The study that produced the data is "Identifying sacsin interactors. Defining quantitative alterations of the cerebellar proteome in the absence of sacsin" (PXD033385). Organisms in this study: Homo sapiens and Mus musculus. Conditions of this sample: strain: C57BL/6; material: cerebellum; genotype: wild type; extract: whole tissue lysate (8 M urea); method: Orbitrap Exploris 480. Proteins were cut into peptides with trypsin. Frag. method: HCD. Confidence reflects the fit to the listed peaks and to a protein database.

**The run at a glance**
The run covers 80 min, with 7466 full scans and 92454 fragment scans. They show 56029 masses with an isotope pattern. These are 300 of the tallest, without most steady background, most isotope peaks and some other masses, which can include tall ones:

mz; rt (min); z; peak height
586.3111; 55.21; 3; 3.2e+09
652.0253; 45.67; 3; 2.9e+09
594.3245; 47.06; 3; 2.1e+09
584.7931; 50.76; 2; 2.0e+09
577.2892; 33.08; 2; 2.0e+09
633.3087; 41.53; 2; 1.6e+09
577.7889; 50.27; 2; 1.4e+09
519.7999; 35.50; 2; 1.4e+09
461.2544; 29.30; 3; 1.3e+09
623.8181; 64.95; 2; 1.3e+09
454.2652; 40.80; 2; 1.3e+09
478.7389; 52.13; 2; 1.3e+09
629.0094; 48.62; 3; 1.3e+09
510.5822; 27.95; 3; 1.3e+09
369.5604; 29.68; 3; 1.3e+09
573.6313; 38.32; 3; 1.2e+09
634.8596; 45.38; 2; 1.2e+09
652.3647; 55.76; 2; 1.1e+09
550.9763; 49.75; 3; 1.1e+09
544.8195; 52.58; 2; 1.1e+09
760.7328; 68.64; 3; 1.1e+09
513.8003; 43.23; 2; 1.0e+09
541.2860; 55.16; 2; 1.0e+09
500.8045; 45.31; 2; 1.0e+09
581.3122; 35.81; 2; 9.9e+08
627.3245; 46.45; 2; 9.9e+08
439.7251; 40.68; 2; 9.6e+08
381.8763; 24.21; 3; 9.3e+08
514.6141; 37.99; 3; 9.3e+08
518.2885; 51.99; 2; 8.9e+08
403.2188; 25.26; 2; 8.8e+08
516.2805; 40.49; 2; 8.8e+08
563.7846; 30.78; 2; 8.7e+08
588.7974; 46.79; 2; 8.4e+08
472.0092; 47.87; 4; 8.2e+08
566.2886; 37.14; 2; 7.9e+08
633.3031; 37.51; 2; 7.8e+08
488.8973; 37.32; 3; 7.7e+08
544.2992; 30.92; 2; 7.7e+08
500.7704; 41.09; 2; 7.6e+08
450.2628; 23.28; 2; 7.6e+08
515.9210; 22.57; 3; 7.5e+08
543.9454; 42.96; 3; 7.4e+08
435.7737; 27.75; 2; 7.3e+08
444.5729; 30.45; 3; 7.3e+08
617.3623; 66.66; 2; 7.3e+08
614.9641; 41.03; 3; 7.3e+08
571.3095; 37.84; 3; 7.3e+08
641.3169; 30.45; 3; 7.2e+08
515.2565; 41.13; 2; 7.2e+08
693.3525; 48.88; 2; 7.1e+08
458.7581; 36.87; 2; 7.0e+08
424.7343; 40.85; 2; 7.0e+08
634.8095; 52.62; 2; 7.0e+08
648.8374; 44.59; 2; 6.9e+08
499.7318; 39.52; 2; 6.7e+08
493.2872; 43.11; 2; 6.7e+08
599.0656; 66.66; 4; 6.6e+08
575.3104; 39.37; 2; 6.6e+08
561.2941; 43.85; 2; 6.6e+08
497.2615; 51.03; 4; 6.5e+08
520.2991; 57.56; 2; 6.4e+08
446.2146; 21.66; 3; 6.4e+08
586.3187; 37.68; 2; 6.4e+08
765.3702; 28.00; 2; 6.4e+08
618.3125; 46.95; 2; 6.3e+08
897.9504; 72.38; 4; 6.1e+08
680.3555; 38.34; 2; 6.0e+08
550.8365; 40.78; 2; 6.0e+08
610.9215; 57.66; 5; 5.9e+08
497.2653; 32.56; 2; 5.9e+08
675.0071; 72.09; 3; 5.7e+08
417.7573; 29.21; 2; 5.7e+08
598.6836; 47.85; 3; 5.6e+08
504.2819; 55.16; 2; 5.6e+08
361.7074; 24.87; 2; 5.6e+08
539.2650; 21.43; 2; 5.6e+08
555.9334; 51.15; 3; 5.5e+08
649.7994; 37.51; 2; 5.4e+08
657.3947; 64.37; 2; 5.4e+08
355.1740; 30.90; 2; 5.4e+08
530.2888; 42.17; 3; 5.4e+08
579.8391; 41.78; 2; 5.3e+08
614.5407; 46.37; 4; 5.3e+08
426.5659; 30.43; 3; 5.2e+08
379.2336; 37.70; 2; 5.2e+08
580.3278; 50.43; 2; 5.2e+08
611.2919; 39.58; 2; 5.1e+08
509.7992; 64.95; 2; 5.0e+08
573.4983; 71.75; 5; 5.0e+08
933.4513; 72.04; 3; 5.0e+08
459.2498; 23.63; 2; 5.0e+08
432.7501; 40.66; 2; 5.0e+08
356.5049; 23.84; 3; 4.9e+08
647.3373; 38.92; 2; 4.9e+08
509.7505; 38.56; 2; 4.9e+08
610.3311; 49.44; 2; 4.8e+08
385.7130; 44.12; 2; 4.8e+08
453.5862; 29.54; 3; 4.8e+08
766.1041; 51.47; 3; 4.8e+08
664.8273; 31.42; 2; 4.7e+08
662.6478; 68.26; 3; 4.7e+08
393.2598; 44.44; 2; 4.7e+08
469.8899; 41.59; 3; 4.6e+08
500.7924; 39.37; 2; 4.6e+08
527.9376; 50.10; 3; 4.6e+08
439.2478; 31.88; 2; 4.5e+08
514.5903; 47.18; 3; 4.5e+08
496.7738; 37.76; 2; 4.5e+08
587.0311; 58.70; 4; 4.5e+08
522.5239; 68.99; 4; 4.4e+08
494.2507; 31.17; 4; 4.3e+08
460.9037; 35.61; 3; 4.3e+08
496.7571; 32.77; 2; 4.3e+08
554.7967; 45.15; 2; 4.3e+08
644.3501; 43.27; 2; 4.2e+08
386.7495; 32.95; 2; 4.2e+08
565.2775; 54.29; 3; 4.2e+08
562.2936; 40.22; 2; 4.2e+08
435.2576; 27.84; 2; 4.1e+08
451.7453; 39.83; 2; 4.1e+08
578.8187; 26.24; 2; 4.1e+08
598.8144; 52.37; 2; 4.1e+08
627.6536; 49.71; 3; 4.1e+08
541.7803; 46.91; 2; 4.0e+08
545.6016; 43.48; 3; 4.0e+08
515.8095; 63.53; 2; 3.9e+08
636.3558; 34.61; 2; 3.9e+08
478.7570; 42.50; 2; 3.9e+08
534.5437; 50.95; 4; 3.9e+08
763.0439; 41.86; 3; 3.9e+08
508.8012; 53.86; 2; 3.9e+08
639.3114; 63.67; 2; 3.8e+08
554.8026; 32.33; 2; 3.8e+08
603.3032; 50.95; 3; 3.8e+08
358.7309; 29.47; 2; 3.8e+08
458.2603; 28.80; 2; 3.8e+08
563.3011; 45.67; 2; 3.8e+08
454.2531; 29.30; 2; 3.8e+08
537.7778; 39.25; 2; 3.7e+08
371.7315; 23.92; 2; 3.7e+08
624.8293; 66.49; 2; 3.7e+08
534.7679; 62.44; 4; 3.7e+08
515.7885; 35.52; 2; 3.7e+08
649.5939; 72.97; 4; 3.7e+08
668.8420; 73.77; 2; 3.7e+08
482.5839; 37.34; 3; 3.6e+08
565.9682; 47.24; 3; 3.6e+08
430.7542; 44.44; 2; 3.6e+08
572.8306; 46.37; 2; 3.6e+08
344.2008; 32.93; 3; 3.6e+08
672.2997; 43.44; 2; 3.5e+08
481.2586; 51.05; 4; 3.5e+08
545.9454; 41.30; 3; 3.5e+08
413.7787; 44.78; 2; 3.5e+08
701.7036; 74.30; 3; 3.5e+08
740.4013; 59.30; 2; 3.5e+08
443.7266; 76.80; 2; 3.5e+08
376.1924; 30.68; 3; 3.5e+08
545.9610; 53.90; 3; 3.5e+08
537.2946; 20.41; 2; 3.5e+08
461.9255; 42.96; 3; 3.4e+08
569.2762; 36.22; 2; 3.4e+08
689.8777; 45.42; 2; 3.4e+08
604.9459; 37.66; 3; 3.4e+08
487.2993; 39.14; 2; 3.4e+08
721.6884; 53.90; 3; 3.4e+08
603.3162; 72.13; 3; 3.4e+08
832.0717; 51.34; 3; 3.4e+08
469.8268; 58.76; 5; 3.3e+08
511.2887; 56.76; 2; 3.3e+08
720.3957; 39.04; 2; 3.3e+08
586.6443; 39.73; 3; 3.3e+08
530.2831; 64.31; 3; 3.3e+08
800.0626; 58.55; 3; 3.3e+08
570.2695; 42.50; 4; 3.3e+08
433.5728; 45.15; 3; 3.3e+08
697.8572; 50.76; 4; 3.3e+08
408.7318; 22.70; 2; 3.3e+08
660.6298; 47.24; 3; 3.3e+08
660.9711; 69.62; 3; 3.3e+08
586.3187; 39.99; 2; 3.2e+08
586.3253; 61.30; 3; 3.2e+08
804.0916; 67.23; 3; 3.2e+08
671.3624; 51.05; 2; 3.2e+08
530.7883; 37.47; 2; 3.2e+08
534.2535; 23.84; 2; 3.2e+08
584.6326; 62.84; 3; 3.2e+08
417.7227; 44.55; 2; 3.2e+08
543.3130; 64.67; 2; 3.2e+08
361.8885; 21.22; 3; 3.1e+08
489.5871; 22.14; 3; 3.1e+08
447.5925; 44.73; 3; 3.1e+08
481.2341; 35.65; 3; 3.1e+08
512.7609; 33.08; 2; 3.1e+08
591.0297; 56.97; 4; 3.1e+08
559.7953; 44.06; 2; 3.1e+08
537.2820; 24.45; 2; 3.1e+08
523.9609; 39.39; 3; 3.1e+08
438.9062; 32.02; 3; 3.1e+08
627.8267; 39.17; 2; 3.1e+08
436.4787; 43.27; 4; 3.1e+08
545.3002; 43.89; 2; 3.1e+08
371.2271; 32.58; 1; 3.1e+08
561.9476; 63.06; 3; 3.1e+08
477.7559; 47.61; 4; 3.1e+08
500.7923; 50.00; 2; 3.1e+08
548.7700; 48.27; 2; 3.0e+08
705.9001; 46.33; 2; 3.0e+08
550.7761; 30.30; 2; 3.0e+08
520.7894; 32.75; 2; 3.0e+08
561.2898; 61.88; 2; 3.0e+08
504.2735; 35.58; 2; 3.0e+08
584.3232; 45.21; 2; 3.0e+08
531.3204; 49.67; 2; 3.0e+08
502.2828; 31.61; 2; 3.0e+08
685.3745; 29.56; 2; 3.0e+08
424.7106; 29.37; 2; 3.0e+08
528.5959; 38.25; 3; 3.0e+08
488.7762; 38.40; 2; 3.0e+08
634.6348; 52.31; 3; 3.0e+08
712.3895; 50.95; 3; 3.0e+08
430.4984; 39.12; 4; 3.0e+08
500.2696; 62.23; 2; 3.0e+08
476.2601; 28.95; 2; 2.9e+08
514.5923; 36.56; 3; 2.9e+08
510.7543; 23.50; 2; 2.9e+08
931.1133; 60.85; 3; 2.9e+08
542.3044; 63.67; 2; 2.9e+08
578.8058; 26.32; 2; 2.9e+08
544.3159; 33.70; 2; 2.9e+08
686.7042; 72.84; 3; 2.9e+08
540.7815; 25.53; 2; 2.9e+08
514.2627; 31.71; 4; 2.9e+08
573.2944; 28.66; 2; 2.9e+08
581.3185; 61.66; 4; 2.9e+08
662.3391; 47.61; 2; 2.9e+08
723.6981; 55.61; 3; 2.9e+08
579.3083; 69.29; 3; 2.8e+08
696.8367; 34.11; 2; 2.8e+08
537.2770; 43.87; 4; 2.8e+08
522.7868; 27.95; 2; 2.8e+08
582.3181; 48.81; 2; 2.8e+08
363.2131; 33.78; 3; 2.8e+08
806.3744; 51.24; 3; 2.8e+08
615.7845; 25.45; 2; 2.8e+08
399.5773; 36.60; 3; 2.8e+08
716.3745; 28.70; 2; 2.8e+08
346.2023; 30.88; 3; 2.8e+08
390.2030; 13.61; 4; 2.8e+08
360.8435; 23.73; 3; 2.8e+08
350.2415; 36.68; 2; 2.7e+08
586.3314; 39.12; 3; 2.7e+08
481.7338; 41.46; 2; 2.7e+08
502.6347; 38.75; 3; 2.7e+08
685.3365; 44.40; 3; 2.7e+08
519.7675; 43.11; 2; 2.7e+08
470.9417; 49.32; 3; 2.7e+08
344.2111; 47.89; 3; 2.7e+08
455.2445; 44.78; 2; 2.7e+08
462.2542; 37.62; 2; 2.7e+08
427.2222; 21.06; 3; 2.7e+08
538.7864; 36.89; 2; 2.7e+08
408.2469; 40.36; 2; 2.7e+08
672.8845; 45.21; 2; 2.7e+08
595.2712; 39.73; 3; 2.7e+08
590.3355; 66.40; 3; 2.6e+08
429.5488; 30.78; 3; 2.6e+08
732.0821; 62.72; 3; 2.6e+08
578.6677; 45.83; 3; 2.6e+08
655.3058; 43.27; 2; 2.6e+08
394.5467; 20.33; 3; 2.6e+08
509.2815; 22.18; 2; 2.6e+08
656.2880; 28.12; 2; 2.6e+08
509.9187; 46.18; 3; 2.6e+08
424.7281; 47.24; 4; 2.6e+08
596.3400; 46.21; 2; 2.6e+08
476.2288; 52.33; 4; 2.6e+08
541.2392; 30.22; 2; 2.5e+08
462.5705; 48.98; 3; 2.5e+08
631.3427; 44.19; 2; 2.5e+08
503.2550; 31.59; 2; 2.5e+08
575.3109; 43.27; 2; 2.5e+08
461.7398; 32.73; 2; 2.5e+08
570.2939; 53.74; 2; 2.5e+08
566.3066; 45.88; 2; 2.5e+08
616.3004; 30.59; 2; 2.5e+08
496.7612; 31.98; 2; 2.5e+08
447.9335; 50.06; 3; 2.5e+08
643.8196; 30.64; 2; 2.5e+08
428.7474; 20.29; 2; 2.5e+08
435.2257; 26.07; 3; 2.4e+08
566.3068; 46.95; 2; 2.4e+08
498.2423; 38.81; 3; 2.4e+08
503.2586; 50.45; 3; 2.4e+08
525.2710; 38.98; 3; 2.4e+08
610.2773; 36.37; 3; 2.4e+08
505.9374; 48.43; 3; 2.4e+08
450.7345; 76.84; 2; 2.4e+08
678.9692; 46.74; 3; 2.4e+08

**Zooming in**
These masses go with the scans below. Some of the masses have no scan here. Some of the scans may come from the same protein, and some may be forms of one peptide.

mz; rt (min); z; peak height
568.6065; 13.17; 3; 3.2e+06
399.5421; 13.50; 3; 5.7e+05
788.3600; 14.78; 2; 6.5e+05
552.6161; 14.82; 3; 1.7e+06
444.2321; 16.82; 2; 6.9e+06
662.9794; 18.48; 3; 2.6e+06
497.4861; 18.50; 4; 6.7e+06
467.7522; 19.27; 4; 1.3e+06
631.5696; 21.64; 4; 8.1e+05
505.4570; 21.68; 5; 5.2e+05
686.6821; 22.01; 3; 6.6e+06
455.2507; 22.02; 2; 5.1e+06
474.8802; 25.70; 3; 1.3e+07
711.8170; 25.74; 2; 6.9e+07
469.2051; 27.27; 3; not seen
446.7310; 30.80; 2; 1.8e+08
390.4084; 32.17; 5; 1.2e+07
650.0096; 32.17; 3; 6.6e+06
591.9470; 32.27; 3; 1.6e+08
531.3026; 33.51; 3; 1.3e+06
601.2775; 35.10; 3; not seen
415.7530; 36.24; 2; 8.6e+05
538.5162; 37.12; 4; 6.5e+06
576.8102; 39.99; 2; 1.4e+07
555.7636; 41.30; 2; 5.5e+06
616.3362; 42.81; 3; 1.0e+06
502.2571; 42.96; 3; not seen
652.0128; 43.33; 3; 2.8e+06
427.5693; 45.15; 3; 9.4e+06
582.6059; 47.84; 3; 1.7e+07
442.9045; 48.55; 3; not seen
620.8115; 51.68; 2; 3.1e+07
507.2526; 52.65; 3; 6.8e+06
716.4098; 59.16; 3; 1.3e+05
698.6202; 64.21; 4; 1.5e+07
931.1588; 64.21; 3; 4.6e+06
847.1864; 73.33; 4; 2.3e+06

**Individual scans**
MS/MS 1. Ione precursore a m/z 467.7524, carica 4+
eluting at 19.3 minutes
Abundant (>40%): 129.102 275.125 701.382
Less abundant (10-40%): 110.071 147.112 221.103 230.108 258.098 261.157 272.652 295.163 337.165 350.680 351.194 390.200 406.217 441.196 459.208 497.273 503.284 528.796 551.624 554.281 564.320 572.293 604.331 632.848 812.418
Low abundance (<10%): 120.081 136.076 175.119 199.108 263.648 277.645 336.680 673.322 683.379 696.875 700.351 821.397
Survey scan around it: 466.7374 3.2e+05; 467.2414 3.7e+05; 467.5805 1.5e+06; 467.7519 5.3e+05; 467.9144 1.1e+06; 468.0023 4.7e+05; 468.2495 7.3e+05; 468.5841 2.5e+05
Assignments: {"175.119": "y1", "528.796": "y9(2+)", "564.320": "y10(2+)", "632.848": "y11(2+)", "696.875": "y12(2+)", "497.273": "y13(3+)", "551.624": "y14(3+)", "812.418": "b7", "199.108": "b2-NH3", "110.071": "imm. H", "136.076": "imm. Y"}
Plausible peptides:
- SKYPQHALALRGQQDR: 90%
Apparently also in the isolation window: HHPSIQPTLEGGK, 3+, precursor 467.58. Ions: y1 147.112, y3 261.157, b2 275.125, y4 390.200, b4 459.208, y5 503.284, b5 572.293, y6 604.331, b6 700.351, y7 701.382

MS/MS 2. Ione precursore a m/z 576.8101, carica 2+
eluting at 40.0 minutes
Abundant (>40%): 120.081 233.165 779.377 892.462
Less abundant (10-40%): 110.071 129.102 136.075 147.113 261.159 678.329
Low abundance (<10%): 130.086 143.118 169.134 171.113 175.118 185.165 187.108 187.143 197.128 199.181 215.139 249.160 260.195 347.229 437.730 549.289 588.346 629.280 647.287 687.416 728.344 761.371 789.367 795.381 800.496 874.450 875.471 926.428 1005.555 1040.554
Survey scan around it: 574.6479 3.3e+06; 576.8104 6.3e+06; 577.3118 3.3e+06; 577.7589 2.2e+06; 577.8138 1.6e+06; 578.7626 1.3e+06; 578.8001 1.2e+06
Assignments: {"147.113": "y1", "347.229": "y3", "549.289": "y5", "678.329": "y6", "779.377": "y7", "892.462": "y8", "261.159": "b2", "129.102": "y1-H2O", "130.086": "y1-NH3", "761.371": "y7-H2O", "874.450": "y8-H2O", "437.730": "y8-H2O(2+)", "233.165": "a2", "187.143": "internal LT-CO", "197.128": "internal LT-H2O", "215.139": "internal LT", "120.081": "imm. F"}
Plausible peptides:
- FILTESDTVK: 99%

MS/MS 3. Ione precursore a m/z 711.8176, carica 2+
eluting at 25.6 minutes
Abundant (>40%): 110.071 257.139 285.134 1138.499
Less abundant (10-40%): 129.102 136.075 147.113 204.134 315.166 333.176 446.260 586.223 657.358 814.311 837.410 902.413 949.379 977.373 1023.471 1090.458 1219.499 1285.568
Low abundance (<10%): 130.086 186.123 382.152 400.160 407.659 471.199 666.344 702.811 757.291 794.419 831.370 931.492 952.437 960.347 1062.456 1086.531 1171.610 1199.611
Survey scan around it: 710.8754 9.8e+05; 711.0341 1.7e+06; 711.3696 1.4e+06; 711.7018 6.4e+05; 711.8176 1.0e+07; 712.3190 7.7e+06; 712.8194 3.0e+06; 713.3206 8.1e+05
Assignments: {"147.113": "y1", "204.134": "y2", "333.176": "y3", "446.260": "y4", "666.344": "y6", "837.410": "y8", "952.437": "y9", "1023.471": "y10", "1138.499": "y11", "1285.568": "y12", "285.134": "b2", "400.160": "b3", "471.199": "b4", "586.223": "b5", "757.291": "b7", "814.311": "b8", "407.659": "b8(2+)", "977.373": "b9", "1090.458": "b10", "1219.499": "b11", "129.102": "y1-H2O", "130.086": "y1-NH3", "186.123": "y2-H2O", "315.166": "y3-H2O", "382.152": "b3-H2O", "960.347": "b9-NH3", "257.139": "a2", "949.379": "a9", "1062.456": "a10", "702.811": "parent-H2O(2+)", "110.071": "imm. H", "136.075": "imm. Y"}
Plausible peptides:
- HFDADGNGYIEGK: 99%
Apparently also in the isolation window: RDQNYPGAIAIHHPNVAEK, 3+, precursor 710.70. Ions: y6 657.358, y7 794.419, b7 831.370, b8 902.413, b10 1086.531, b11 1199.611

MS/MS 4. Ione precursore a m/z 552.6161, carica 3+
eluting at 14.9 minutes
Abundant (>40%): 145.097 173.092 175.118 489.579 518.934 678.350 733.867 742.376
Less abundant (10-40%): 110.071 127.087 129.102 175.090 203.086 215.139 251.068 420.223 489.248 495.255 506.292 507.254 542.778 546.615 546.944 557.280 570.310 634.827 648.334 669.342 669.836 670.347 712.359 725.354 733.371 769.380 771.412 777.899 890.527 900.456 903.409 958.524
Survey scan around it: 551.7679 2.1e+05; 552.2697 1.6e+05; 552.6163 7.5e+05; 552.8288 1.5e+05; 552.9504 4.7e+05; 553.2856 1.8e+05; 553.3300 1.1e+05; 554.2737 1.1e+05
Assignments: {"175.118": "y1", "570.310": "y8(2+)", "634.827": "y9(2+)", "678.350": "y10(2+)", "742.376": "y11(2+)", "495.255": "y11(3+)", "777.899": "y12(2+)", "518.934": "y12(3+)", "173.092": "b2", "903.409": "b8", "669.342": "y10-H2O(2+)", "669.836": "y10-NH3(2+)", "733.371": "y11-H2O(2+)", "733.867": "y11-NH3(2+)", "769.380": "y12-NH3(2+)", "145.097": "a2", "546.615": "parent-H2O(3+)", "546.944": "parent-NH3(3+)", "110.071": "imm. H"}
Plausible peptides:
- TAQSEETRVWHRR: 99%

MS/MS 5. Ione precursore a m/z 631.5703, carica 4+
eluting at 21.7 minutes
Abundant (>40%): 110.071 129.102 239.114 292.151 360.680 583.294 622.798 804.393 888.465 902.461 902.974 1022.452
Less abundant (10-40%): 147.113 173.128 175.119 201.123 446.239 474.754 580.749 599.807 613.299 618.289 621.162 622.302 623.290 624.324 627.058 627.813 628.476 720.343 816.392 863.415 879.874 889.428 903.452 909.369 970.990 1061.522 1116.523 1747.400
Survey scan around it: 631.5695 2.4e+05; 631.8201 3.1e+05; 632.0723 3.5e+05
Assignments: {"175.119": "y1", "446.239": "y4", "583.294": "y5", "292.151": "y5(2+)", "360.680": "y6(2+)", "474.754": "b9(2+)", "804.393": "b16(2+)", "902.461": "b18(2+)", "970.990": "b19(2+)", "173.128": "internal LS-CO", "201.123": "internal LS", "110.071": "imm. H"}
Plausible peptides:
- SRLSYAGGRPPSYAGSPVHHAAER: 90%

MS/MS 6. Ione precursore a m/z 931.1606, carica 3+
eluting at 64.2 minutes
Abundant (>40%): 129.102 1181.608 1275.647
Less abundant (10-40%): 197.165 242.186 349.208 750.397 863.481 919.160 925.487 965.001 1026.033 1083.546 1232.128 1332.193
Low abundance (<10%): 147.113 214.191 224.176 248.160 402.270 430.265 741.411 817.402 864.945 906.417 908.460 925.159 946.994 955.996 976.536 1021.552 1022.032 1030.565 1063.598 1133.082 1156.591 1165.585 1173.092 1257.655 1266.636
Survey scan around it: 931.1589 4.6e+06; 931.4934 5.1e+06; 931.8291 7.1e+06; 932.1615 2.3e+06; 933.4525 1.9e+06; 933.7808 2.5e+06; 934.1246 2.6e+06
Assignments: {"147.113": "y1", "248.160": "y2", "349.208": "y3", "750.397": "y7", "863.481": "y8", "1063.598": "y10", "1026.033": "y18(2+)", "1083.546": "y19(2+)", "1133.082": "y20(2+)", "1181.608": "y21(2+)", "1232.128": "y22(2+)", "1275.647": "y23(2+)", "1332.193": "y24(2+)", "242.186": "b2", "430.265": "b4", "741.411": "b7", "864.945": "b15(2+)", "908.460": "b16(2+)", "965.001": "b17(2+)", "1021.552": "b18(2+)", "1165.585": "b21(2+)", "129.102": "y1-H2O", "1173.092": "y21-NH3(2+)", "1266.636": "y23-H2O(2+)", "224.176": "b2-H2O", "955.996": "b17-H2O(2+)", "1156.591": "b21-H2O(2+)", "214.191": "a2", "402.270": "a4", "925.159": "parent-H2O(3+)", "925.487": "parent-NH3(3+)"}
Plausible peptides:
- KISTPVDVNNREMMLSIINSSITTK: 99%

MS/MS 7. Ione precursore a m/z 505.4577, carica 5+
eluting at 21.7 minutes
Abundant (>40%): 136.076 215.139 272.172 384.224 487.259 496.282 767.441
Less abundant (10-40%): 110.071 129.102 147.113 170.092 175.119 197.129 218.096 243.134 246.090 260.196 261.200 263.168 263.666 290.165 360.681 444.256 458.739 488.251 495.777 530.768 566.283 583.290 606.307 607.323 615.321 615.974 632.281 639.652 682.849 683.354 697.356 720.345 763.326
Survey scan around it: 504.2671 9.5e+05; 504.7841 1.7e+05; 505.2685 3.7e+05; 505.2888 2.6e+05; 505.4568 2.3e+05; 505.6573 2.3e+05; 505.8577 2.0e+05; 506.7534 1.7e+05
Same neutral mass as scan 5, at another charge and at about the same time. Shared peaks include that scan's y1, y5 and y6(2+).
Assignments: {"175.119": "y1", "583.290": "y5", "720.345": "y6", "360.681": "y6(2+)", "458.739": "y8(2+)", "530.768": "y10(2+)", "566.283": "y11(2+)", "615.974": "y18(3+)", "639.652": "y19(3+)", "444.256": "b4", "607.323": "b5", "615.321": "b12(2+)", "606.307": "b12-H2O(2+)", "110.071": "imm. H", "136.076": "imm. Y"}
Plausible peptides:
- SRLSYAGGRPPSYAGSPVHHAAER: 90%

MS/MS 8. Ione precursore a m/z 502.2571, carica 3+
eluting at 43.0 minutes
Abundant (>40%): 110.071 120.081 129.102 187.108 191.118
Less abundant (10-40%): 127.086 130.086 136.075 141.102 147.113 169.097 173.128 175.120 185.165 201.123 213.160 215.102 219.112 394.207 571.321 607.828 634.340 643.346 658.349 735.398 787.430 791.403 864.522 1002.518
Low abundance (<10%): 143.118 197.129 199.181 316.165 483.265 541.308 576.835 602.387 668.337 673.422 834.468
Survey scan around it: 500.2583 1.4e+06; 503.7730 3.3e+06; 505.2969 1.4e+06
Assignments: {"147.113": "y1", "791.403": "y7", "668.337": "y11(2+)", "169.097": "b2", "394.207": "b4", "129.102": "y1-H2O", "130.086": "y1-NH3", "141.102": "a2", "110.071": "imm. H", "136.075": "imm. Y"}
Plausible peptides:
- APPQYREPSHPPK with an M+1 precursor: 45%
- SVQELTEENQSLK: 15%
- anything else: 40%
Different peptides fit this precursor.

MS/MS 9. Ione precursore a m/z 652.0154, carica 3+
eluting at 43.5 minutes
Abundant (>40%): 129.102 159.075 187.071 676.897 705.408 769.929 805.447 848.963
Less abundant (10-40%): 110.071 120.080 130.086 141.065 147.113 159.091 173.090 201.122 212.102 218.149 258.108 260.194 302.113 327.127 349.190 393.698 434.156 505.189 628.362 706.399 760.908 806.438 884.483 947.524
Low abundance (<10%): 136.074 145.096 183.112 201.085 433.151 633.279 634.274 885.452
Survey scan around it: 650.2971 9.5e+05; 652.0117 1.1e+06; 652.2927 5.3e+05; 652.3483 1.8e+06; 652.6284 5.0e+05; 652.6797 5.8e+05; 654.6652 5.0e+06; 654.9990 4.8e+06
Assignments: {"147.113": "y1", "260.194": "y2", "676.897": "y13(2+)", "705.408": "y14(2+)", "769.929": "y15(2+)", "805.447": "y16(2+)", "848.963": "y17(2+)", "884.483": "y18(2+)", "187.071": "b2", "258.108": "b3", "129.102": "y1-H2O", "130.086": "y1-NH3", "327.127": "b4-H2O", "159.075": "a2", "145.096": "internal AT-CO", "173.090": "internal AT", "201.085": "internal EA"}
Plausible peptides:
- GEASAEGPPLARVEASATLK: 90%

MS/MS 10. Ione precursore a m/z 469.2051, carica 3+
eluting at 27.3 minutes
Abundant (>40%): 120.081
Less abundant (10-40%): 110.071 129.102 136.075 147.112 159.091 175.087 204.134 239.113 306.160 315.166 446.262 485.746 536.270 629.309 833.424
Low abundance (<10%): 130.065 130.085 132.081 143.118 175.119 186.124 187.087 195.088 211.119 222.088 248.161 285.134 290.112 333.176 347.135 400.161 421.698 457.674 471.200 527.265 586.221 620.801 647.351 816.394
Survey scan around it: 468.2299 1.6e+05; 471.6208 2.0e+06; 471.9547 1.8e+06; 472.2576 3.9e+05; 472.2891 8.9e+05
Relative to scan 3, this peptide measures about 17.03 Da lighter. Recurring here: scan 3's b2, b3, b4, b5, y1, y2, y3 and y4.
Assignments: {"147.112": "y1", "204.134": "y2", "333.176": "y3", "446.262": "y4", "285.134": "b2", "400.161": "b3", "471.200": "b4", "586.221": "b5", "129.102": "y1-H2O", "130.085": "y1-NH3", "186.124": "y2-H2O", "315.166": "y3-H2O", "110.071": "imm. H", "120.081": "imm. F", "136.075": "imm. Y"}
Plausible peptides:
- HFDADGN(-17.03)GYIEGK: 70%
- anything else: 30%

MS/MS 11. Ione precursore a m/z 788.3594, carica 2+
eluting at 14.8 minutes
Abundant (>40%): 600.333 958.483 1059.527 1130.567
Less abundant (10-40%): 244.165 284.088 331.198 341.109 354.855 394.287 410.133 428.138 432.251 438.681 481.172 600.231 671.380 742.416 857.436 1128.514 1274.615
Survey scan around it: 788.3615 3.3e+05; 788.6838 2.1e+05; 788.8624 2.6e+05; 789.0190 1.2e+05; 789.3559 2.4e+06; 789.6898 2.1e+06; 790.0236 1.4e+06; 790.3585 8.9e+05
Assignments: {"244.165": "y2", "331.198": "y3", "432.251": "y4", "600.333": "y6", "671.380": "y7", "742.416": "y8", "857.436": "y9", "958.483": "y10", "1059.527": "y11", "1130.567": "y12", "1274.615": "y14", "284.088": "b3-H2O", "341.109": "b4-H2O", "428.138": "b5-H2O", "600.231": "b7-H2O"}
Plausible peptides:
- EGDGSATTDAAPATSPK: 99%

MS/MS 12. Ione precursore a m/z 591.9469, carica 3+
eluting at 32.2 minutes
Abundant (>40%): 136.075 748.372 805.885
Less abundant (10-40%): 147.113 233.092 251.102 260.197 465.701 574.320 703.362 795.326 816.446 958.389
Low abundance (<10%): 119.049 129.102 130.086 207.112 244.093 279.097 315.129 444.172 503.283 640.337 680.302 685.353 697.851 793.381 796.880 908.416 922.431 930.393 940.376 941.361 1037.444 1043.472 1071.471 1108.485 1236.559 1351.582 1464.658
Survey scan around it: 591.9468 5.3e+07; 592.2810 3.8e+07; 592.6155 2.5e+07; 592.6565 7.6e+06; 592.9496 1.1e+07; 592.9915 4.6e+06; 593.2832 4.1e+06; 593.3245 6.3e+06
Assignments: {"147.113": "y1", "260.197": "y2", "503.283": "y4", "574.320": "y5", "703.362": "y6", "816.446": "y7", "640.337": "y11(2+)", "697.851": "y12(2+)", "748.372": "y13(2+)", "805.885": "y14(2+)", "279.097": "b2", "795.326": "b7", "958.389": "b8", "1071.471": "b9", "129.102": "y1-H2O", "130.086": "y1-NH3", "685.353": "y6-H2O", "796.880": "y14-H2O(2+)", "940.376": "b8-H2O", "941.361": "b8-NH3", "251.102": "a2", "930.393": "a8", "1043.472": "a9", "244.093": "internal NE", "315.129": "internal EAN", "444.172": "internal EANE", "136.075": "imm. Y"}
Plausible peptides:
- YDTDRSGYIEANELK: 99%

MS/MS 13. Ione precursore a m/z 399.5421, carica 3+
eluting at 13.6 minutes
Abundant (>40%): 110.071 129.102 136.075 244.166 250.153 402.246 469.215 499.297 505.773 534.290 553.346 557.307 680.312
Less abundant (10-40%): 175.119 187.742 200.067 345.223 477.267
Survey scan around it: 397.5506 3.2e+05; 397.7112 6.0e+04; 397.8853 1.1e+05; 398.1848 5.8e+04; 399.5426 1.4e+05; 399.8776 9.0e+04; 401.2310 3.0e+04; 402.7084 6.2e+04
Assignments: {"175.119": "y1", "345.223": "y3", "402.246": "y4", "499.297": "y5", "250.153": "y5(2+)", "477.267": "y10(2+)", "505.773": "y11(2+)", "534.290": "y12(2+)", "469.215": "b5-H2O", "680.312": "b8-H2O"}
Plausible peptides:
- EGGSRPGGPGGIR: 99%

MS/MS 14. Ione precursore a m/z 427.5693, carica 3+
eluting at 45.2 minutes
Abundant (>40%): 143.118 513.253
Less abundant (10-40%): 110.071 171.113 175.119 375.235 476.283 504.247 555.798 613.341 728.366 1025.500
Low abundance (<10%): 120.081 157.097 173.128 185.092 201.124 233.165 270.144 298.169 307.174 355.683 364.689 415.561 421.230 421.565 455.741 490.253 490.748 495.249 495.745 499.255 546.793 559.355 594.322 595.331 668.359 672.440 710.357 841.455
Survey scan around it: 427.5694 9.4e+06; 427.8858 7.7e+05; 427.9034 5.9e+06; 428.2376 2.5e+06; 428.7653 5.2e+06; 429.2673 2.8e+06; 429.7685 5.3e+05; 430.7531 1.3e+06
Assignments: {"175.119": "y1", "375.235": "y3", "476.283": "y4", "613.341": "y5", "307.174": "y5(2+)", "728.366": "y6", "364.689": "y6(2+)", "841.455": "y7", "421.230": "y7(2+)", "455.741": "y8(2+)", "499.255": "y9(2+)", "555.798": "y10(2+)", "171.113": "b2", "668.359": "b7", "595.331": "y5-H2O", "298.169": "y5-H2O(2+)", "710.357": "y6-H2O", "355.683": "y6-H2O(2+)", "490.253": "y9-H2O(2+)", "490.748": "y9-NH3(2+)", "546.793": "y10-H2O(2+)", "143.118": "a2", "421.565": "parent-H2O(3+)", "173.128": "internal LS-CO", "201.124": "internal LS", "270.144": "internal LSS(-18.01)", "110.071": "imm. H"}
Plausible peptides:
- GLLSS(-18.01)LDHTSIR: 85%
- anything else: 15%

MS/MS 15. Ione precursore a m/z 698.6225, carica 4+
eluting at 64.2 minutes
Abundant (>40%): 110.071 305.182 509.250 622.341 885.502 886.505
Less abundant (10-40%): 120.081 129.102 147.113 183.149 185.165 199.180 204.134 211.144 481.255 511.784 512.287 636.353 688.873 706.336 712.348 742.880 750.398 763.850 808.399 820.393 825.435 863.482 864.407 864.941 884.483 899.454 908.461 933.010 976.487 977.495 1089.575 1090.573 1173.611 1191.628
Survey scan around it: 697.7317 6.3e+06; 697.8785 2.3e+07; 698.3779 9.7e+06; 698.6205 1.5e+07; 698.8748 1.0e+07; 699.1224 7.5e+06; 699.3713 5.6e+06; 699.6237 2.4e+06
The same neutral mass as scan 6, in a different charge state and at about the same time. Recurring here: that scan's b15(2+), b16(2+), y1, y7 and y8.
Assignments: {"147.113": "y1", "636.353": "y6", "750.398": "y7", "863.482": "y8", "742.880": "b13(2+)", "808.399": "b14(2+)", "864.941": "b15(2+)", "908.461": "b16(2+)", "129.102": "y1-H2O", "305.182": "b6-NH3(2+)", "899.454": "b16-H2O(2+)"}
Plausible peptides:
- KISTPVDVNNREMMLSIINSSITTK: 90%

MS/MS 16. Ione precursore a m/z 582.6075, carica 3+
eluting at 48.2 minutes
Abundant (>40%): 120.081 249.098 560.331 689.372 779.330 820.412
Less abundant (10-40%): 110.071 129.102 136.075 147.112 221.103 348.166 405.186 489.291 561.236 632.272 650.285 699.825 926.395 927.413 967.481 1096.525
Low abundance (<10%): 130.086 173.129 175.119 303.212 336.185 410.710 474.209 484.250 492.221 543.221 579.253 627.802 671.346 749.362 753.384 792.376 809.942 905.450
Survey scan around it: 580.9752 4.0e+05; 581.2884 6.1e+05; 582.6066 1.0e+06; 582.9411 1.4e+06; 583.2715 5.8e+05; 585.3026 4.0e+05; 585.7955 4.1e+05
Assignments: {"147.112": "y1", "303.212": "y2", "489.291": "y3", "560.331": "y4", "689.372": "y5", "820.412": "y6", "410.710": "y6(2+)", "967.481": "y7", "484.250": "y7(2+)", "1096.525": "y8", "627.802": "y10(2+)", "699.825": "y12(2+)", "749.362": "y13(2+)", "249.098": "b2", "348.166": "b3", "405.186": "b4", "492.221": "b5", "579.253": "b6", "650.285": "b7", "779.330": "b8", "926.395": "b9", "129.102": "y1-H2O", "130.086": "y1-NH3", "336.185": "y5-H2O(2+)", "474.209": "b5-H2O", "561.236": "b6-H2O", "632.272": "b7-H2O", "221.103": "a2", "110.071": "imm. H", "120.081": "imm. F"}
Plausible peptides:
- (-17.03)-QHVGSSAEFMEAWRK: 99%

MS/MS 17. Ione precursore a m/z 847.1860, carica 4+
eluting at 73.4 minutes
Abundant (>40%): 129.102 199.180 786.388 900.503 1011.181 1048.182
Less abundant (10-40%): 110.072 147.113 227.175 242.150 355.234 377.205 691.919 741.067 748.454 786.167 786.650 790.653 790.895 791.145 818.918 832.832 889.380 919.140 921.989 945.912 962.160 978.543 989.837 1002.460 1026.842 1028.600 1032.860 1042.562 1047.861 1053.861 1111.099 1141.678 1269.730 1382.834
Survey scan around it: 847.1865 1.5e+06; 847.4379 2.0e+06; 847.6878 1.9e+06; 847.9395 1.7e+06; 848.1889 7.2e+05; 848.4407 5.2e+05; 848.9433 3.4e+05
Assignments: {"147.113": "y1", "377.205": "y3", "900.503": "y8", "1028.600": "y9", "1141.678": "y10", "1269.730": "y11", "1382.834": "y12", "691.919": "y12(2+)", "748.454": "y13(2+)", "921.989": "y16(2+)", "978.543": "y17(2+)", "1042.562": "y18(2+)", "1111.099": "y19(2+)", "741.067": "y19(3+)", "919.140": "y23(3+)", "962.160": "y24(3+)", "1011.181": "y25(3+)", "1053.861": "y26(3+)", "818.918": "y27(4+)", "227.175": "b2", "355.234": "b3", "889.380": "b7", "945.912": "b15(2+)", "1002.460": "b16(2+)", "129.102": "y1-H2O", "199.180": "a2", "242.150": "internal LQ", "110.072": "imm. H"}
Plausible peptides:
- ILQM(+15.99)EEEYIHQLCEDIIQLKPDVVITEK: 95%

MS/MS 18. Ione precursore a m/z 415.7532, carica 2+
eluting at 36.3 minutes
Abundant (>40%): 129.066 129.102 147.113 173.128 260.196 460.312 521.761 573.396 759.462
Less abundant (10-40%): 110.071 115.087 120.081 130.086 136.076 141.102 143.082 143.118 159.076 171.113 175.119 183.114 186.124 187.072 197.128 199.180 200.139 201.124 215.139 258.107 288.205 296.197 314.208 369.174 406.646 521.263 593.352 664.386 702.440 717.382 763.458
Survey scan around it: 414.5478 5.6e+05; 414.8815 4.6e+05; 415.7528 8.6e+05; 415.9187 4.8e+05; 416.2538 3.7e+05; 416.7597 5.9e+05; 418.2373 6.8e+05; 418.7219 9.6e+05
Assignments: {"147.113": "y1", "260.196": "y2", "460.312": "y4", "573.396": "y5", "702.440": "y6", "759.462": "y7", "129.066": "b2", "258.107": "b3", "129.102": "y1-H2O", "130.086": "y1-NH3", "159.076": "internal GE-CO", "173.128": "internal IS-CO", "183.114": "internal IS-H2O", "187.072": "internal GE", "201.124": "internal IS", "296.197": "internal ISL-H2O", "314.208": "internal ISL"}
Plausible peptides:
- AGEISLLK: 99%

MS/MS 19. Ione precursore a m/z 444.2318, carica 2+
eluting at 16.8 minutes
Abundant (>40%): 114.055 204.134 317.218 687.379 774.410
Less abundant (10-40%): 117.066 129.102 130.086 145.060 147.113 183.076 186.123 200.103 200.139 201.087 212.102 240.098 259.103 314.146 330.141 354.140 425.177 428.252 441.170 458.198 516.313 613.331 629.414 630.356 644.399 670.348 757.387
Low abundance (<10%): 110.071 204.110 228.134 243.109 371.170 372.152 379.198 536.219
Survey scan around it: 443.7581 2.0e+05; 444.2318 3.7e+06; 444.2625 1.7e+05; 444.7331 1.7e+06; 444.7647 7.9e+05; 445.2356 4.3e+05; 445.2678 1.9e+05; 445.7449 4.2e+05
Assignments: {"147.113": "y1", "204.134": "y2", "317.218": "y3", "516.313": "y5", "630.356": "y6", "687.379": "y7", "774.410": "y8", "114.055": "b1", "201.087": "b2", "372.152": "b4", "129.102": "y1-H2O", "130.086": "y1-NH3", "186.123": "y2-H2O", "428.252": "y4-NH3", "613.331": "y6-NH3", "670.348": "y7-NH3", "757.387": "y8-NH3", "379.198": "y8-NH3(2+)", "183.076": "b2-H2O", "240.098": "b3-H2O", "354.140": "b4-H2O", "425.177": "b5-H2O", "117.066": "internal SG-CO", "145.060": "internal SG", "200.103": "internal AQ", "243.109": "internal GNA", "259.103": "internal SGN", "314.146": "internal NAQ", "330.141": "internal SGNA", "371.170": "internal GNAQ"}
Plausible peptides:
- (+42.01)-ASGNAQIGK: 99%

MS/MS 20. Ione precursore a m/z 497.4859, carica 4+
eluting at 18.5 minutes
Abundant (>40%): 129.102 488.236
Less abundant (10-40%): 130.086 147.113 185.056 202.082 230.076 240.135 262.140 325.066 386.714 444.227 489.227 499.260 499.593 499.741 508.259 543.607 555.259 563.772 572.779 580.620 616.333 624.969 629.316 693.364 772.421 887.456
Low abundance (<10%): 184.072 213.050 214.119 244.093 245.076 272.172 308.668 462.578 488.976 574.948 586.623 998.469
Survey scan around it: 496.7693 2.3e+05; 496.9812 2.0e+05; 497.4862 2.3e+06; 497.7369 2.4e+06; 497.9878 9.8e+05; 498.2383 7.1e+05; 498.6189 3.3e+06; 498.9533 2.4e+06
Assignments: {"147.113": "y1", "262.140": "y2", "488.236": "y4", "616.333": "y5", "308.668": "y5(2+)", "772.421": "y7", "386.714": "y7(2+)", "887.456": "y8", "444.227": "y8(2+)", "508.259": "y9(2+)", "572.779": "y10(2+)", "629.316": "y11(2+)", "693.364": "y12(2+)", "462.578": "y12(3+)", "543.607": "y14(3+)", "586.623": "y15(3+)", "624.969": "y16(3+)", "230.076": "b2", "129.102": "y1-H2O", "130.086": "y1-NH3", "998.469": "y9-NH3", "499.260": "y9-H2O(2+)", "499.741": "y9-NH3(2+)", "563.772": "y10-H2O(2+)", "213.050": "b2-NH3", "202.082": "a2", "244.093": "internal DQ", "245.076": "internal DE"}
Plausible peptides:
- NDEDQKIEQDGVKPEDK: 99%

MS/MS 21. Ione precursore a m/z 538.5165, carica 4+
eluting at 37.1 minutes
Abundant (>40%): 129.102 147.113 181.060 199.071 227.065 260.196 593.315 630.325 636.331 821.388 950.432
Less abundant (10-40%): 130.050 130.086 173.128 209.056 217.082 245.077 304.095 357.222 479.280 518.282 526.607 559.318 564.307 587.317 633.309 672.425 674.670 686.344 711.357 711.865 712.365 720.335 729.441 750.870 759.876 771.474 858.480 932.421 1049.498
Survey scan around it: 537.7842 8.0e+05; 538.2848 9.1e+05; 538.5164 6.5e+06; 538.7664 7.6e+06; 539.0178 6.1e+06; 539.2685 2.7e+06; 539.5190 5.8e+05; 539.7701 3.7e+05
Assignments: {"147.113": "y1", "260.196": "y2", "518.282": "y4", "633.309": "y5", "720.335": "y6", "821.388": "y7", "950.432": "y8", "1049.498": "y9", "711.357": "y12(2+)", "526.607": "y13(3+)", "564.307": "y14(3+)", "593.315": "y15(3+)", "636.331": "y16(3+)", "674.670": "y17(3+)", "245.077": "b2", "759.876": "b13(2+)", "129.102": "y1-H2O", "130.086": "y1-NH3", "932.421": "y8-H2O", "227.065": "b2-H2O", "750.870": "b13-H2O(2+)", "217.082": "a2", "357.222": "internal SIR", "711.865": "y12(2+)+i", "712.365": "y12(2+)+2i"}
Plausible peptides:
- EDESIRPFKVETSDEEIK: 99%

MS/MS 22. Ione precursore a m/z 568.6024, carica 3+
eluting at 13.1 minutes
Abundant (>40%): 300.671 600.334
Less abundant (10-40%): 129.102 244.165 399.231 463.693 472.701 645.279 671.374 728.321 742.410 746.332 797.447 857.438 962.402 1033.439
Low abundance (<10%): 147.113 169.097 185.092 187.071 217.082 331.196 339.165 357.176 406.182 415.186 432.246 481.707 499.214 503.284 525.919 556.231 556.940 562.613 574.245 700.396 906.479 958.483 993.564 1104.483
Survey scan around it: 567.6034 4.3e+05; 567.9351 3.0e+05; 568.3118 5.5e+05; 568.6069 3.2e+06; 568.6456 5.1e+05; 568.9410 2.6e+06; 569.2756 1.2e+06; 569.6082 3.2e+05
Relative to scan 11, the neutral mass is about 128.08 Da heavier. Recurring here: scan 11's y2, y3, y4, y6, y7, y8, y9 and y10.
Assignments: {"147.113": "y1", "244.165": "y2", "331.196": "y3", "432.246": "y4", "503.284": "y5", "600.334": "y6", "300.671": "y6(2+)", "671.374": "y7", "742.410": "y8", "857.438": "y9", "958.483": "y10", "574.245": "b6", "645.279": "b7", "746.332": "b8", "962.402": "b10", "481.707": "b10(2+)", "1033.439": "b11", "1104.483": "b12", "129.102": "y1-H2O", "556.231": "b6-H2O", "728.321": "b8-H2O", "415.186": "b9-H2O(2+)", "472.701": "b10-H2O(2+)", "169.097": "internal AP", "185.092": "internal SP", "187.071": "internal EG", "217.082": "internal TD", "357.176": "internal PATS"}
Plausible peptides:
- KEGDGSATTDAAPATSPK: 90%

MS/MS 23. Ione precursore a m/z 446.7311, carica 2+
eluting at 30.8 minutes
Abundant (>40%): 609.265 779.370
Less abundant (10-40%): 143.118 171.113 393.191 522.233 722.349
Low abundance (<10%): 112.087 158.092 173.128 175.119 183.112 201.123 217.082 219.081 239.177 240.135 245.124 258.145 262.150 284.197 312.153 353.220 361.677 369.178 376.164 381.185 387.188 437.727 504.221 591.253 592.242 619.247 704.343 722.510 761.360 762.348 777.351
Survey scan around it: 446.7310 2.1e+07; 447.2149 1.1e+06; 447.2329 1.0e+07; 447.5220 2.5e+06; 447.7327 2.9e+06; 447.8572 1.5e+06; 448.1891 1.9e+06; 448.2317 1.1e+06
Assignments: {"175.119": "y1", "262.150": "y2", "393.191": "y3", "522.233": "y4", "609.265": "y5", "722.349": "y6", "361.677": "y6(2+)", "779.370": "y7", "171.113": "b2", "284.197": "b3", "158.092": "y1-NH3", "245.124": "y2-NH3", "376.164": "y3-NH3", "504.221": "y4-H2O", "591.253": "y5-H2O", "592.242": "y5-NH3", "704.343": "y6-H2O", "761.360": "y7-H2O", "762.348": "y7-NH3", "381.185": "y7-H2O(2+)", "353.220": "b4-H2O", "143.118": "a2", "437.727": "parent-H2O(2+)", "173.128": "internal LS-CO", "183.112": "internal LS-H2O", "201.123": "internal LS", "217.082": "internal SE", "219.081": "internal MS", "240.135": "internal GLS-H2O", "258.145": "internal GLS", "387.188": "internal GLSE", "112.087": "imm. R-NH3"}
Plausible peptides:
- LGLSEMSR: 99%

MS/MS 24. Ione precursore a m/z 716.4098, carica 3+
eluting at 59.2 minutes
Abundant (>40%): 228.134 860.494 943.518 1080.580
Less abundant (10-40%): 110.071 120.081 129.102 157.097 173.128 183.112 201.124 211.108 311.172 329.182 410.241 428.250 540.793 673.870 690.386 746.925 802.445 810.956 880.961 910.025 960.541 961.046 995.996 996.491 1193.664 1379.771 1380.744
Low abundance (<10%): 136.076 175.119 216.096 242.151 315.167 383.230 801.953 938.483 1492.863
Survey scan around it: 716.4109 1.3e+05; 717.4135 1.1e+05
Assignments: {"175.119": "y1", "943.518": "y8", "1080.580": "y9", "540.793": "y9(2+)", "1193.664": "y10", "1379.771": "y12", "690.386": "y12(2+)", "746.925": "y13(2+)", "810.956": "y14(2+)", "860.494": "y15(2+)", "910.025": "y16(2+)", "960.541": "y17(2+)", "228.134": "b2", "329.182": "b3", "428.250": "b4", "801.953": "y14-H2O(2+)", "802.445": "y14-NH3(2+)", "211.108": "b2-NH3", "311.172": "b3-H2O", "410.241": "b4-H2O", "173.128": "internal TV-CO", "183.112": "internal TV-H2O", "201.124": "internal TV", "216.096": "internal NT", "242.151": "internal QI", "315.167": "internal NTV", "110.071": "imm. H", "961.046": "y17(2+)+i"}
Plausible peptides:
- LNTVVQISVIHPVEQTLTR: 99%

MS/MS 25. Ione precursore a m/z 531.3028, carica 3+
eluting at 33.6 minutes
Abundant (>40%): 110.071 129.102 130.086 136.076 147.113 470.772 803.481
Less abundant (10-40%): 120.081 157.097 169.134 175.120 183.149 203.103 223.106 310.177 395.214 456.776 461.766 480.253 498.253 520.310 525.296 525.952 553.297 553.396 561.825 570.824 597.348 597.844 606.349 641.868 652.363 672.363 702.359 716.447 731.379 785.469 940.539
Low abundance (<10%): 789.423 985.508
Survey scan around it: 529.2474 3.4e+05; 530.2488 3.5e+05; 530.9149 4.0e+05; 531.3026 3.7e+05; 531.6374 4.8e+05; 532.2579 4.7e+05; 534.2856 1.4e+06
Assignments: {"147.113": "y1", "310.177": "y2", "553.297": "y5", "652.363": "y6", "789.423": "y7", "395.214": "y7(2+)", "716.447": "b6", "803.481": "b7", "940.539": "b8", "470.772": "b8(2+)", "520.310": "b9(2+)", "570.824": "b10(2+)", "606.349": "b11(2+)", "641.868": "b12(2+)", "129.102": "y1-H2O", "130.086": "y1-NH3", "785.469": "b7-H2O", "461.766": "b8-H2O(2+)", "561.825": "b10-H2O(2+)", "597.348": "b11-H2O(2+)", "525.296": "parent-H2O(3+)", "110.071": "imm. H", "136.076": "imm. Y", "597.844": "b11-H2O(2+)+i"}
Plausible peptides:
- LRGLIYSHVTAAYK: 99%

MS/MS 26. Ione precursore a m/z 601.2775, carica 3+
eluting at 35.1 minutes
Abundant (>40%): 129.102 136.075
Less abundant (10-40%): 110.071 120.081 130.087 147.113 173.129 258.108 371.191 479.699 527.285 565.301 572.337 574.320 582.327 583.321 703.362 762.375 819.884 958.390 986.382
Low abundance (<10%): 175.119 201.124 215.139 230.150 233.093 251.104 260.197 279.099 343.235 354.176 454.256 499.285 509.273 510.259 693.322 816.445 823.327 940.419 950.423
Compared with scan 12, this peptide measures about 27.99 Da heavier. Recurring here: that scan's b2, y1, y2, y5, y6 and y7. Moved by the same mass, divided by the ion's charge: that scan's b7 to 823.327, b8 to 986.382, y13(2+) to 762.375, y14(2+) to 819.884.
Assignments: {"147.113": "y1", "260.197": "y2", "574.320": "y5", "703.362": "y6", "816.445": "y7", "762.375": "y13(2+)", "819.884": "y14(2+)", "279.099": "b2", "823.327": "b7", "986.382": "b8", "129.102": "y1-H2O", "130.087": "y1-NH3", "510.259": "y9-NH3(2+)", "251.104": "a2", "958.390": "a8", "136.075": "imm. Y"}
Plausible peptides:
- YDTDRS(+27.99)GYIEANELK: 65%
- YDT(+27.99)DRSGYIEANELK: 25%
Too few site-determining ions to place the modification firmly.

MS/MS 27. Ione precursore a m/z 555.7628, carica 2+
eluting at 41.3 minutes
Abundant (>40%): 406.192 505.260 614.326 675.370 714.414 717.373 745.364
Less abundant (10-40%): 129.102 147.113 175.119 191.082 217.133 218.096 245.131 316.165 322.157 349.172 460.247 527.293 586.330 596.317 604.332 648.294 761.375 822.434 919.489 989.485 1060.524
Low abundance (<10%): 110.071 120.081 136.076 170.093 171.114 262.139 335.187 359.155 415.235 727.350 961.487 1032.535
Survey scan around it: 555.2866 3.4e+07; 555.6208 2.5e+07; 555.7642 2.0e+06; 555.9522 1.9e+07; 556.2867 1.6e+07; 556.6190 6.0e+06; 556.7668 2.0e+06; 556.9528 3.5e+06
Assignments: none
Plausible peptides: not identified

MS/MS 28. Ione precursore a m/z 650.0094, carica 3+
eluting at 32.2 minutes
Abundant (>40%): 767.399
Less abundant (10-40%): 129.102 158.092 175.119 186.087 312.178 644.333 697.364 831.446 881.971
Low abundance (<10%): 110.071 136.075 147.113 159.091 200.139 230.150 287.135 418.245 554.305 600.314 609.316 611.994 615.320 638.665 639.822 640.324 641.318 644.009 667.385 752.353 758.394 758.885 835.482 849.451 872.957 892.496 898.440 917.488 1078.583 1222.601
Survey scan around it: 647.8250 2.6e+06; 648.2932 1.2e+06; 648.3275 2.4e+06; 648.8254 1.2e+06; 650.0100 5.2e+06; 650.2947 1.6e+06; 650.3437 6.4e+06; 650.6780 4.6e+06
Assignments: {"175.119": "y1", "312.178": "y2", "554.305": "y4", "667.385": "y5", "835.482": "y7", "418.245": "y7(2+)", "892.496": "y8", "1078.583": "y9", "767.399": "y13(2+)", "831.446": "y14(2+)", "881.971": "y15(2+)", "917.488": "y16(2+)", "611.994": "y16(3+)", "186.087": "b2", "287.135": "b3", "641.318": "b12(2+)", "758.394": "y13-H2O(2+)", "758.885": "y13-NH3(2+)", "872.957": "y15-H2O(2+)", "158.092": "a2", "644.009": "parent-H2O(3+)", "644.333": "parent-NH3(3+)", "230.150": "internal TK", "110.071": "imm. H", "159.091": "imm. W"}
Plausible peptides:
- NATKPSRDWGPALLEHR: 99%

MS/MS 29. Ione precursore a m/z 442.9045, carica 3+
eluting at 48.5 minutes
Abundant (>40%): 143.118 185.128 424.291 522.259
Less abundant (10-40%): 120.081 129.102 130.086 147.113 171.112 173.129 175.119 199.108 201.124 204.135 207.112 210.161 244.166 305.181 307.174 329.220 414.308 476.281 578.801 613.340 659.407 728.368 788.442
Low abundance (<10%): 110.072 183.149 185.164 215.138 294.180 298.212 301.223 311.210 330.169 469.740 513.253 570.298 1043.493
Assignments: {"175.119": "y1", "476.281": "y4", "613.340": "y5", "307.174": "y5(2+)", "728.368": "y6", "522.259": "y9(2+)", "578.801": "y10(2+)", "171.112": "b2", "469.740": "y8-H2O(2+)", "513.253": "y9-H2O(2+)", "143.118": "a2", "173.129": "internal LS-CO", "201.124": "internal LS", "110.072": "imm. H"}
Plausible peptides:
- GLLSS(+27.99)LDHTSIR: 45%
- GLLS(+27.99)SLDHTSIR: 45%
Too few site-determining ions to place the modification firmly.

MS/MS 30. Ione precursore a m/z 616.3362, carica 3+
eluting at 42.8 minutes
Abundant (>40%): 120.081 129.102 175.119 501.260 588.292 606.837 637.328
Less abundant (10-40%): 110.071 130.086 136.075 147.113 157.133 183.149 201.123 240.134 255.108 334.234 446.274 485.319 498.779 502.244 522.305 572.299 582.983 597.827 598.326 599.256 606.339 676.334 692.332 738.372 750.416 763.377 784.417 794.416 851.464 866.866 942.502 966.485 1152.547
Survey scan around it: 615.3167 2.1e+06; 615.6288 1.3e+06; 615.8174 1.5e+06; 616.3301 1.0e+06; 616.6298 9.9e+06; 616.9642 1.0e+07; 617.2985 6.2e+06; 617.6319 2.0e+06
Assignments: {"175.119": "y1", "522.305": "y4", "637.328": "y5", "750.416": "y6", "851.464": "y7", "966.485": "y8", "1152.547": "y10", "485.319": "b4", "498.779": "b9(2+)", "136.075": "imm. Y"}
Plausible peptides:
- SRLKPIDADTIDIYAR: 99%

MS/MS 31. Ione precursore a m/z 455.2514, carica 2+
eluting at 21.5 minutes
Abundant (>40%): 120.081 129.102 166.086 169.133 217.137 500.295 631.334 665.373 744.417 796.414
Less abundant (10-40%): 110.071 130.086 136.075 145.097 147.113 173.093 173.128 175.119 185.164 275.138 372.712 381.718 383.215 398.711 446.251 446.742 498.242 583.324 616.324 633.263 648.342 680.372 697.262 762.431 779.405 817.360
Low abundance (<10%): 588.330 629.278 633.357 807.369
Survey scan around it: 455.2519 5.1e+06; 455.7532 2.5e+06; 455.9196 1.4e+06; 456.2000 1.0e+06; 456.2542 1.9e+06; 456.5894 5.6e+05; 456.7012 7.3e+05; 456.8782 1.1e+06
Assignments: {"166.086": "y1", "665.373": "y6", "796.414": "y7", "398.711": "y7(2+)", "616.324": "b6", "744.417": "b7", "372.712": "b7(2+)", "648.342": "y6-NH3", "217.137": "a2", "588.330": "a6", "446.251": "parent-H2O(2+)", "446.742": "parent-NH3(2+)", "120.081": "imm. F"}
Plausible peptides:
- LMGRGTKF: 98%

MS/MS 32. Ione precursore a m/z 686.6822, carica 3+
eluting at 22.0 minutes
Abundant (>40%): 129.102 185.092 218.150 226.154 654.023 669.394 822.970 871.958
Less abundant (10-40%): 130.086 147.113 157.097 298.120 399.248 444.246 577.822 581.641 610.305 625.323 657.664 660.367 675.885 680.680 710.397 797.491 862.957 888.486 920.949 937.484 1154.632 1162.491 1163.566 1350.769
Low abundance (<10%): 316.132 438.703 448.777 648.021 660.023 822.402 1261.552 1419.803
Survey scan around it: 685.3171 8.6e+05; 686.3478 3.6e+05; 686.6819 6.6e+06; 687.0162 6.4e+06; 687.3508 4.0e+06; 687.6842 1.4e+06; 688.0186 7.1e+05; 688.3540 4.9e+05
Assignments: {"147.113": "y1", "1261.552": "y10", "669.394": "b6", "797.491": "b7", "399.248": "b7(2+)", "129.102": "y1-H2O", "130.086": "y1-NH3", "680.680": "parent-H2O(3+)"}
Plausible peptides:
- NTLQVLKNNLYTDSFC(+57.02)K: 50%
- GRGGGRPPPQVC(+57.02)PGWSPPAK: 5%
- anything else: 45%
Different peptides fit this precursor.

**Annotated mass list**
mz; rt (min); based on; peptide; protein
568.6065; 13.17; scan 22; KEGDGSATTDAAPATSPK; Gap43
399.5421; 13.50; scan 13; EGGSRPGGPGGIR; Gabrd
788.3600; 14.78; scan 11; EGDGSATTDAAPATSPK; Gap43
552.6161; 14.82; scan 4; TAQSEETRVWHRR; Camk2a
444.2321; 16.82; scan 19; (+42.01)-ASGNAQIGK; Prdx2
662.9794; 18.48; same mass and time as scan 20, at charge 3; NDEDQKIEQDGVKPEDK; Gap43
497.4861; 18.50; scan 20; NDEDQKIEQDGVKPEDK; Gap43
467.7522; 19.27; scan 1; SKYPQHALALRGQQDR; Srcin1
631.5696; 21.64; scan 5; SRLSYAGGRPPSYAGSPVHHAAER; Srcin1
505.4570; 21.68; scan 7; SRLSYAGGRPPSYAGSPVHHAAER; Srcin1
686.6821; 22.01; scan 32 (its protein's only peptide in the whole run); NTLQVLKNNLYTDSFC(+57.02)K (uncertain); Bbs12, if the peptide is right (rests on one peptide)
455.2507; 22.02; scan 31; LMGRGTKF; Plp1
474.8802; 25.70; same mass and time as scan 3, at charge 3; HFDADGNGYIEGK; Calb2
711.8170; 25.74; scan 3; HFDADGNGYIEGK; Calb2
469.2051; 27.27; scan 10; HFDADGN(-17.03)GYIEGK (uncertain); Calb2, if the peptide is right
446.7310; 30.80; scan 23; LGLSEMSR; Calb2
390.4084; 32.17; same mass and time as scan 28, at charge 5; NATKPSRDWGPALLEHR; Slc6a9
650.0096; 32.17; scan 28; NATKPSRDWGPALLEHR; Slc6a9
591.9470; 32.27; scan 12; YDTDRSGYIEANELK; Calb2
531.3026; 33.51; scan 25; LRGLIYSHVTAAYK; Cygb
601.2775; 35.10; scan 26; YDTDRS(+27.99)GYIEANELK (site uncertain); Calb2
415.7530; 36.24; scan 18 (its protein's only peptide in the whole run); AGEISLLK; LZTS3 (rests on one peptide)
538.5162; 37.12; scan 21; EDESIRPFKVETSDEEIK; Ephx1
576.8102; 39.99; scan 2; FILTESDTVK; Caskin1
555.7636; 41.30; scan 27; unknown; -
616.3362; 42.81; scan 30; SRLKPIDADTIDIYAR; Gabrd
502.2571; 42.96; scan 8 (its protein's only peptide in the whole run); APPQYREPSHPPK with an M+1 precursor (only a guess); LZTS3, if the peptide is right (rests on one peptide)
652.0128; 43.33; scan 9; GEASAEGPPLARVEASATLK; Caskin1
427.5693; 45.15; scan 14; GLLSS(-18.01)LDHTSIR; Cyc1
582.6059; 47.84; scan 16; (-17.03)-QHVGSSAEFMEAWRK; Calb2
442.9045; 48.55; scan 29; GLLSS(+27.99)LDHTSIR (site uncertain); Cyc1
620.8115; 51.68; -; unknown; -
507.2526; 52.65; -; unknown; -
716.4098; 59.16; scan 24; LNTVVQISVIHPVEQTLTR; Inpp4b
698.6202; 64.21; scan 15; KISTPVDVNNREMMLSIINSSITTK; Cct3
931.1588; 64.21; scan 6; KISTPVDVNNREMMLSIINSSITTK; Cct3
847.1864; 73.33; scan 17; ILQM(+15.99)EEEYIHQLCEDIIQLKPDVVITEK; Cct3

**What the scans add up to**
- Scans 1, 5 and 7: 2 peptides of SRC kinase signaling inhibitor 1 (Srcin1, Q9QWI6). These scans cover residues 123-138 and 396-419 of its 1250 residues.
- Scans 2 and 9: 2 peptides of Caskin-1 (Caskin1, Q6P9K8). These scans cover residues 1108-1127 and 1142-1151 of its 1431 residues.
- Scans 3, 12, 16, 23 and 26: 4 peptides of Calretinin (Calb2, Q08331). These scans cover residues 27-39, 104-133 and 171-178 of its 271 residues. Scan 10 may belong here too.
- Scans 6, 15 and 17: 2 peptides of T-complex protein 1 subunit gamma (Cct3, P80318). These scans cover residues 139-163 and 267-294 of its 545 residues.
- Scans 11, 20 and 22: 3 peptides of Neuromodulin (Gap43, P06837). These scans cover residues 14-30 and 81-98 of its 227 residues.
- Scans 13 and 30: 2 peptides of Gamma-aminobutyric acid receptor subunit delta (Gabrd, P22933). These scans cover residues 401-429 of its 449 residues.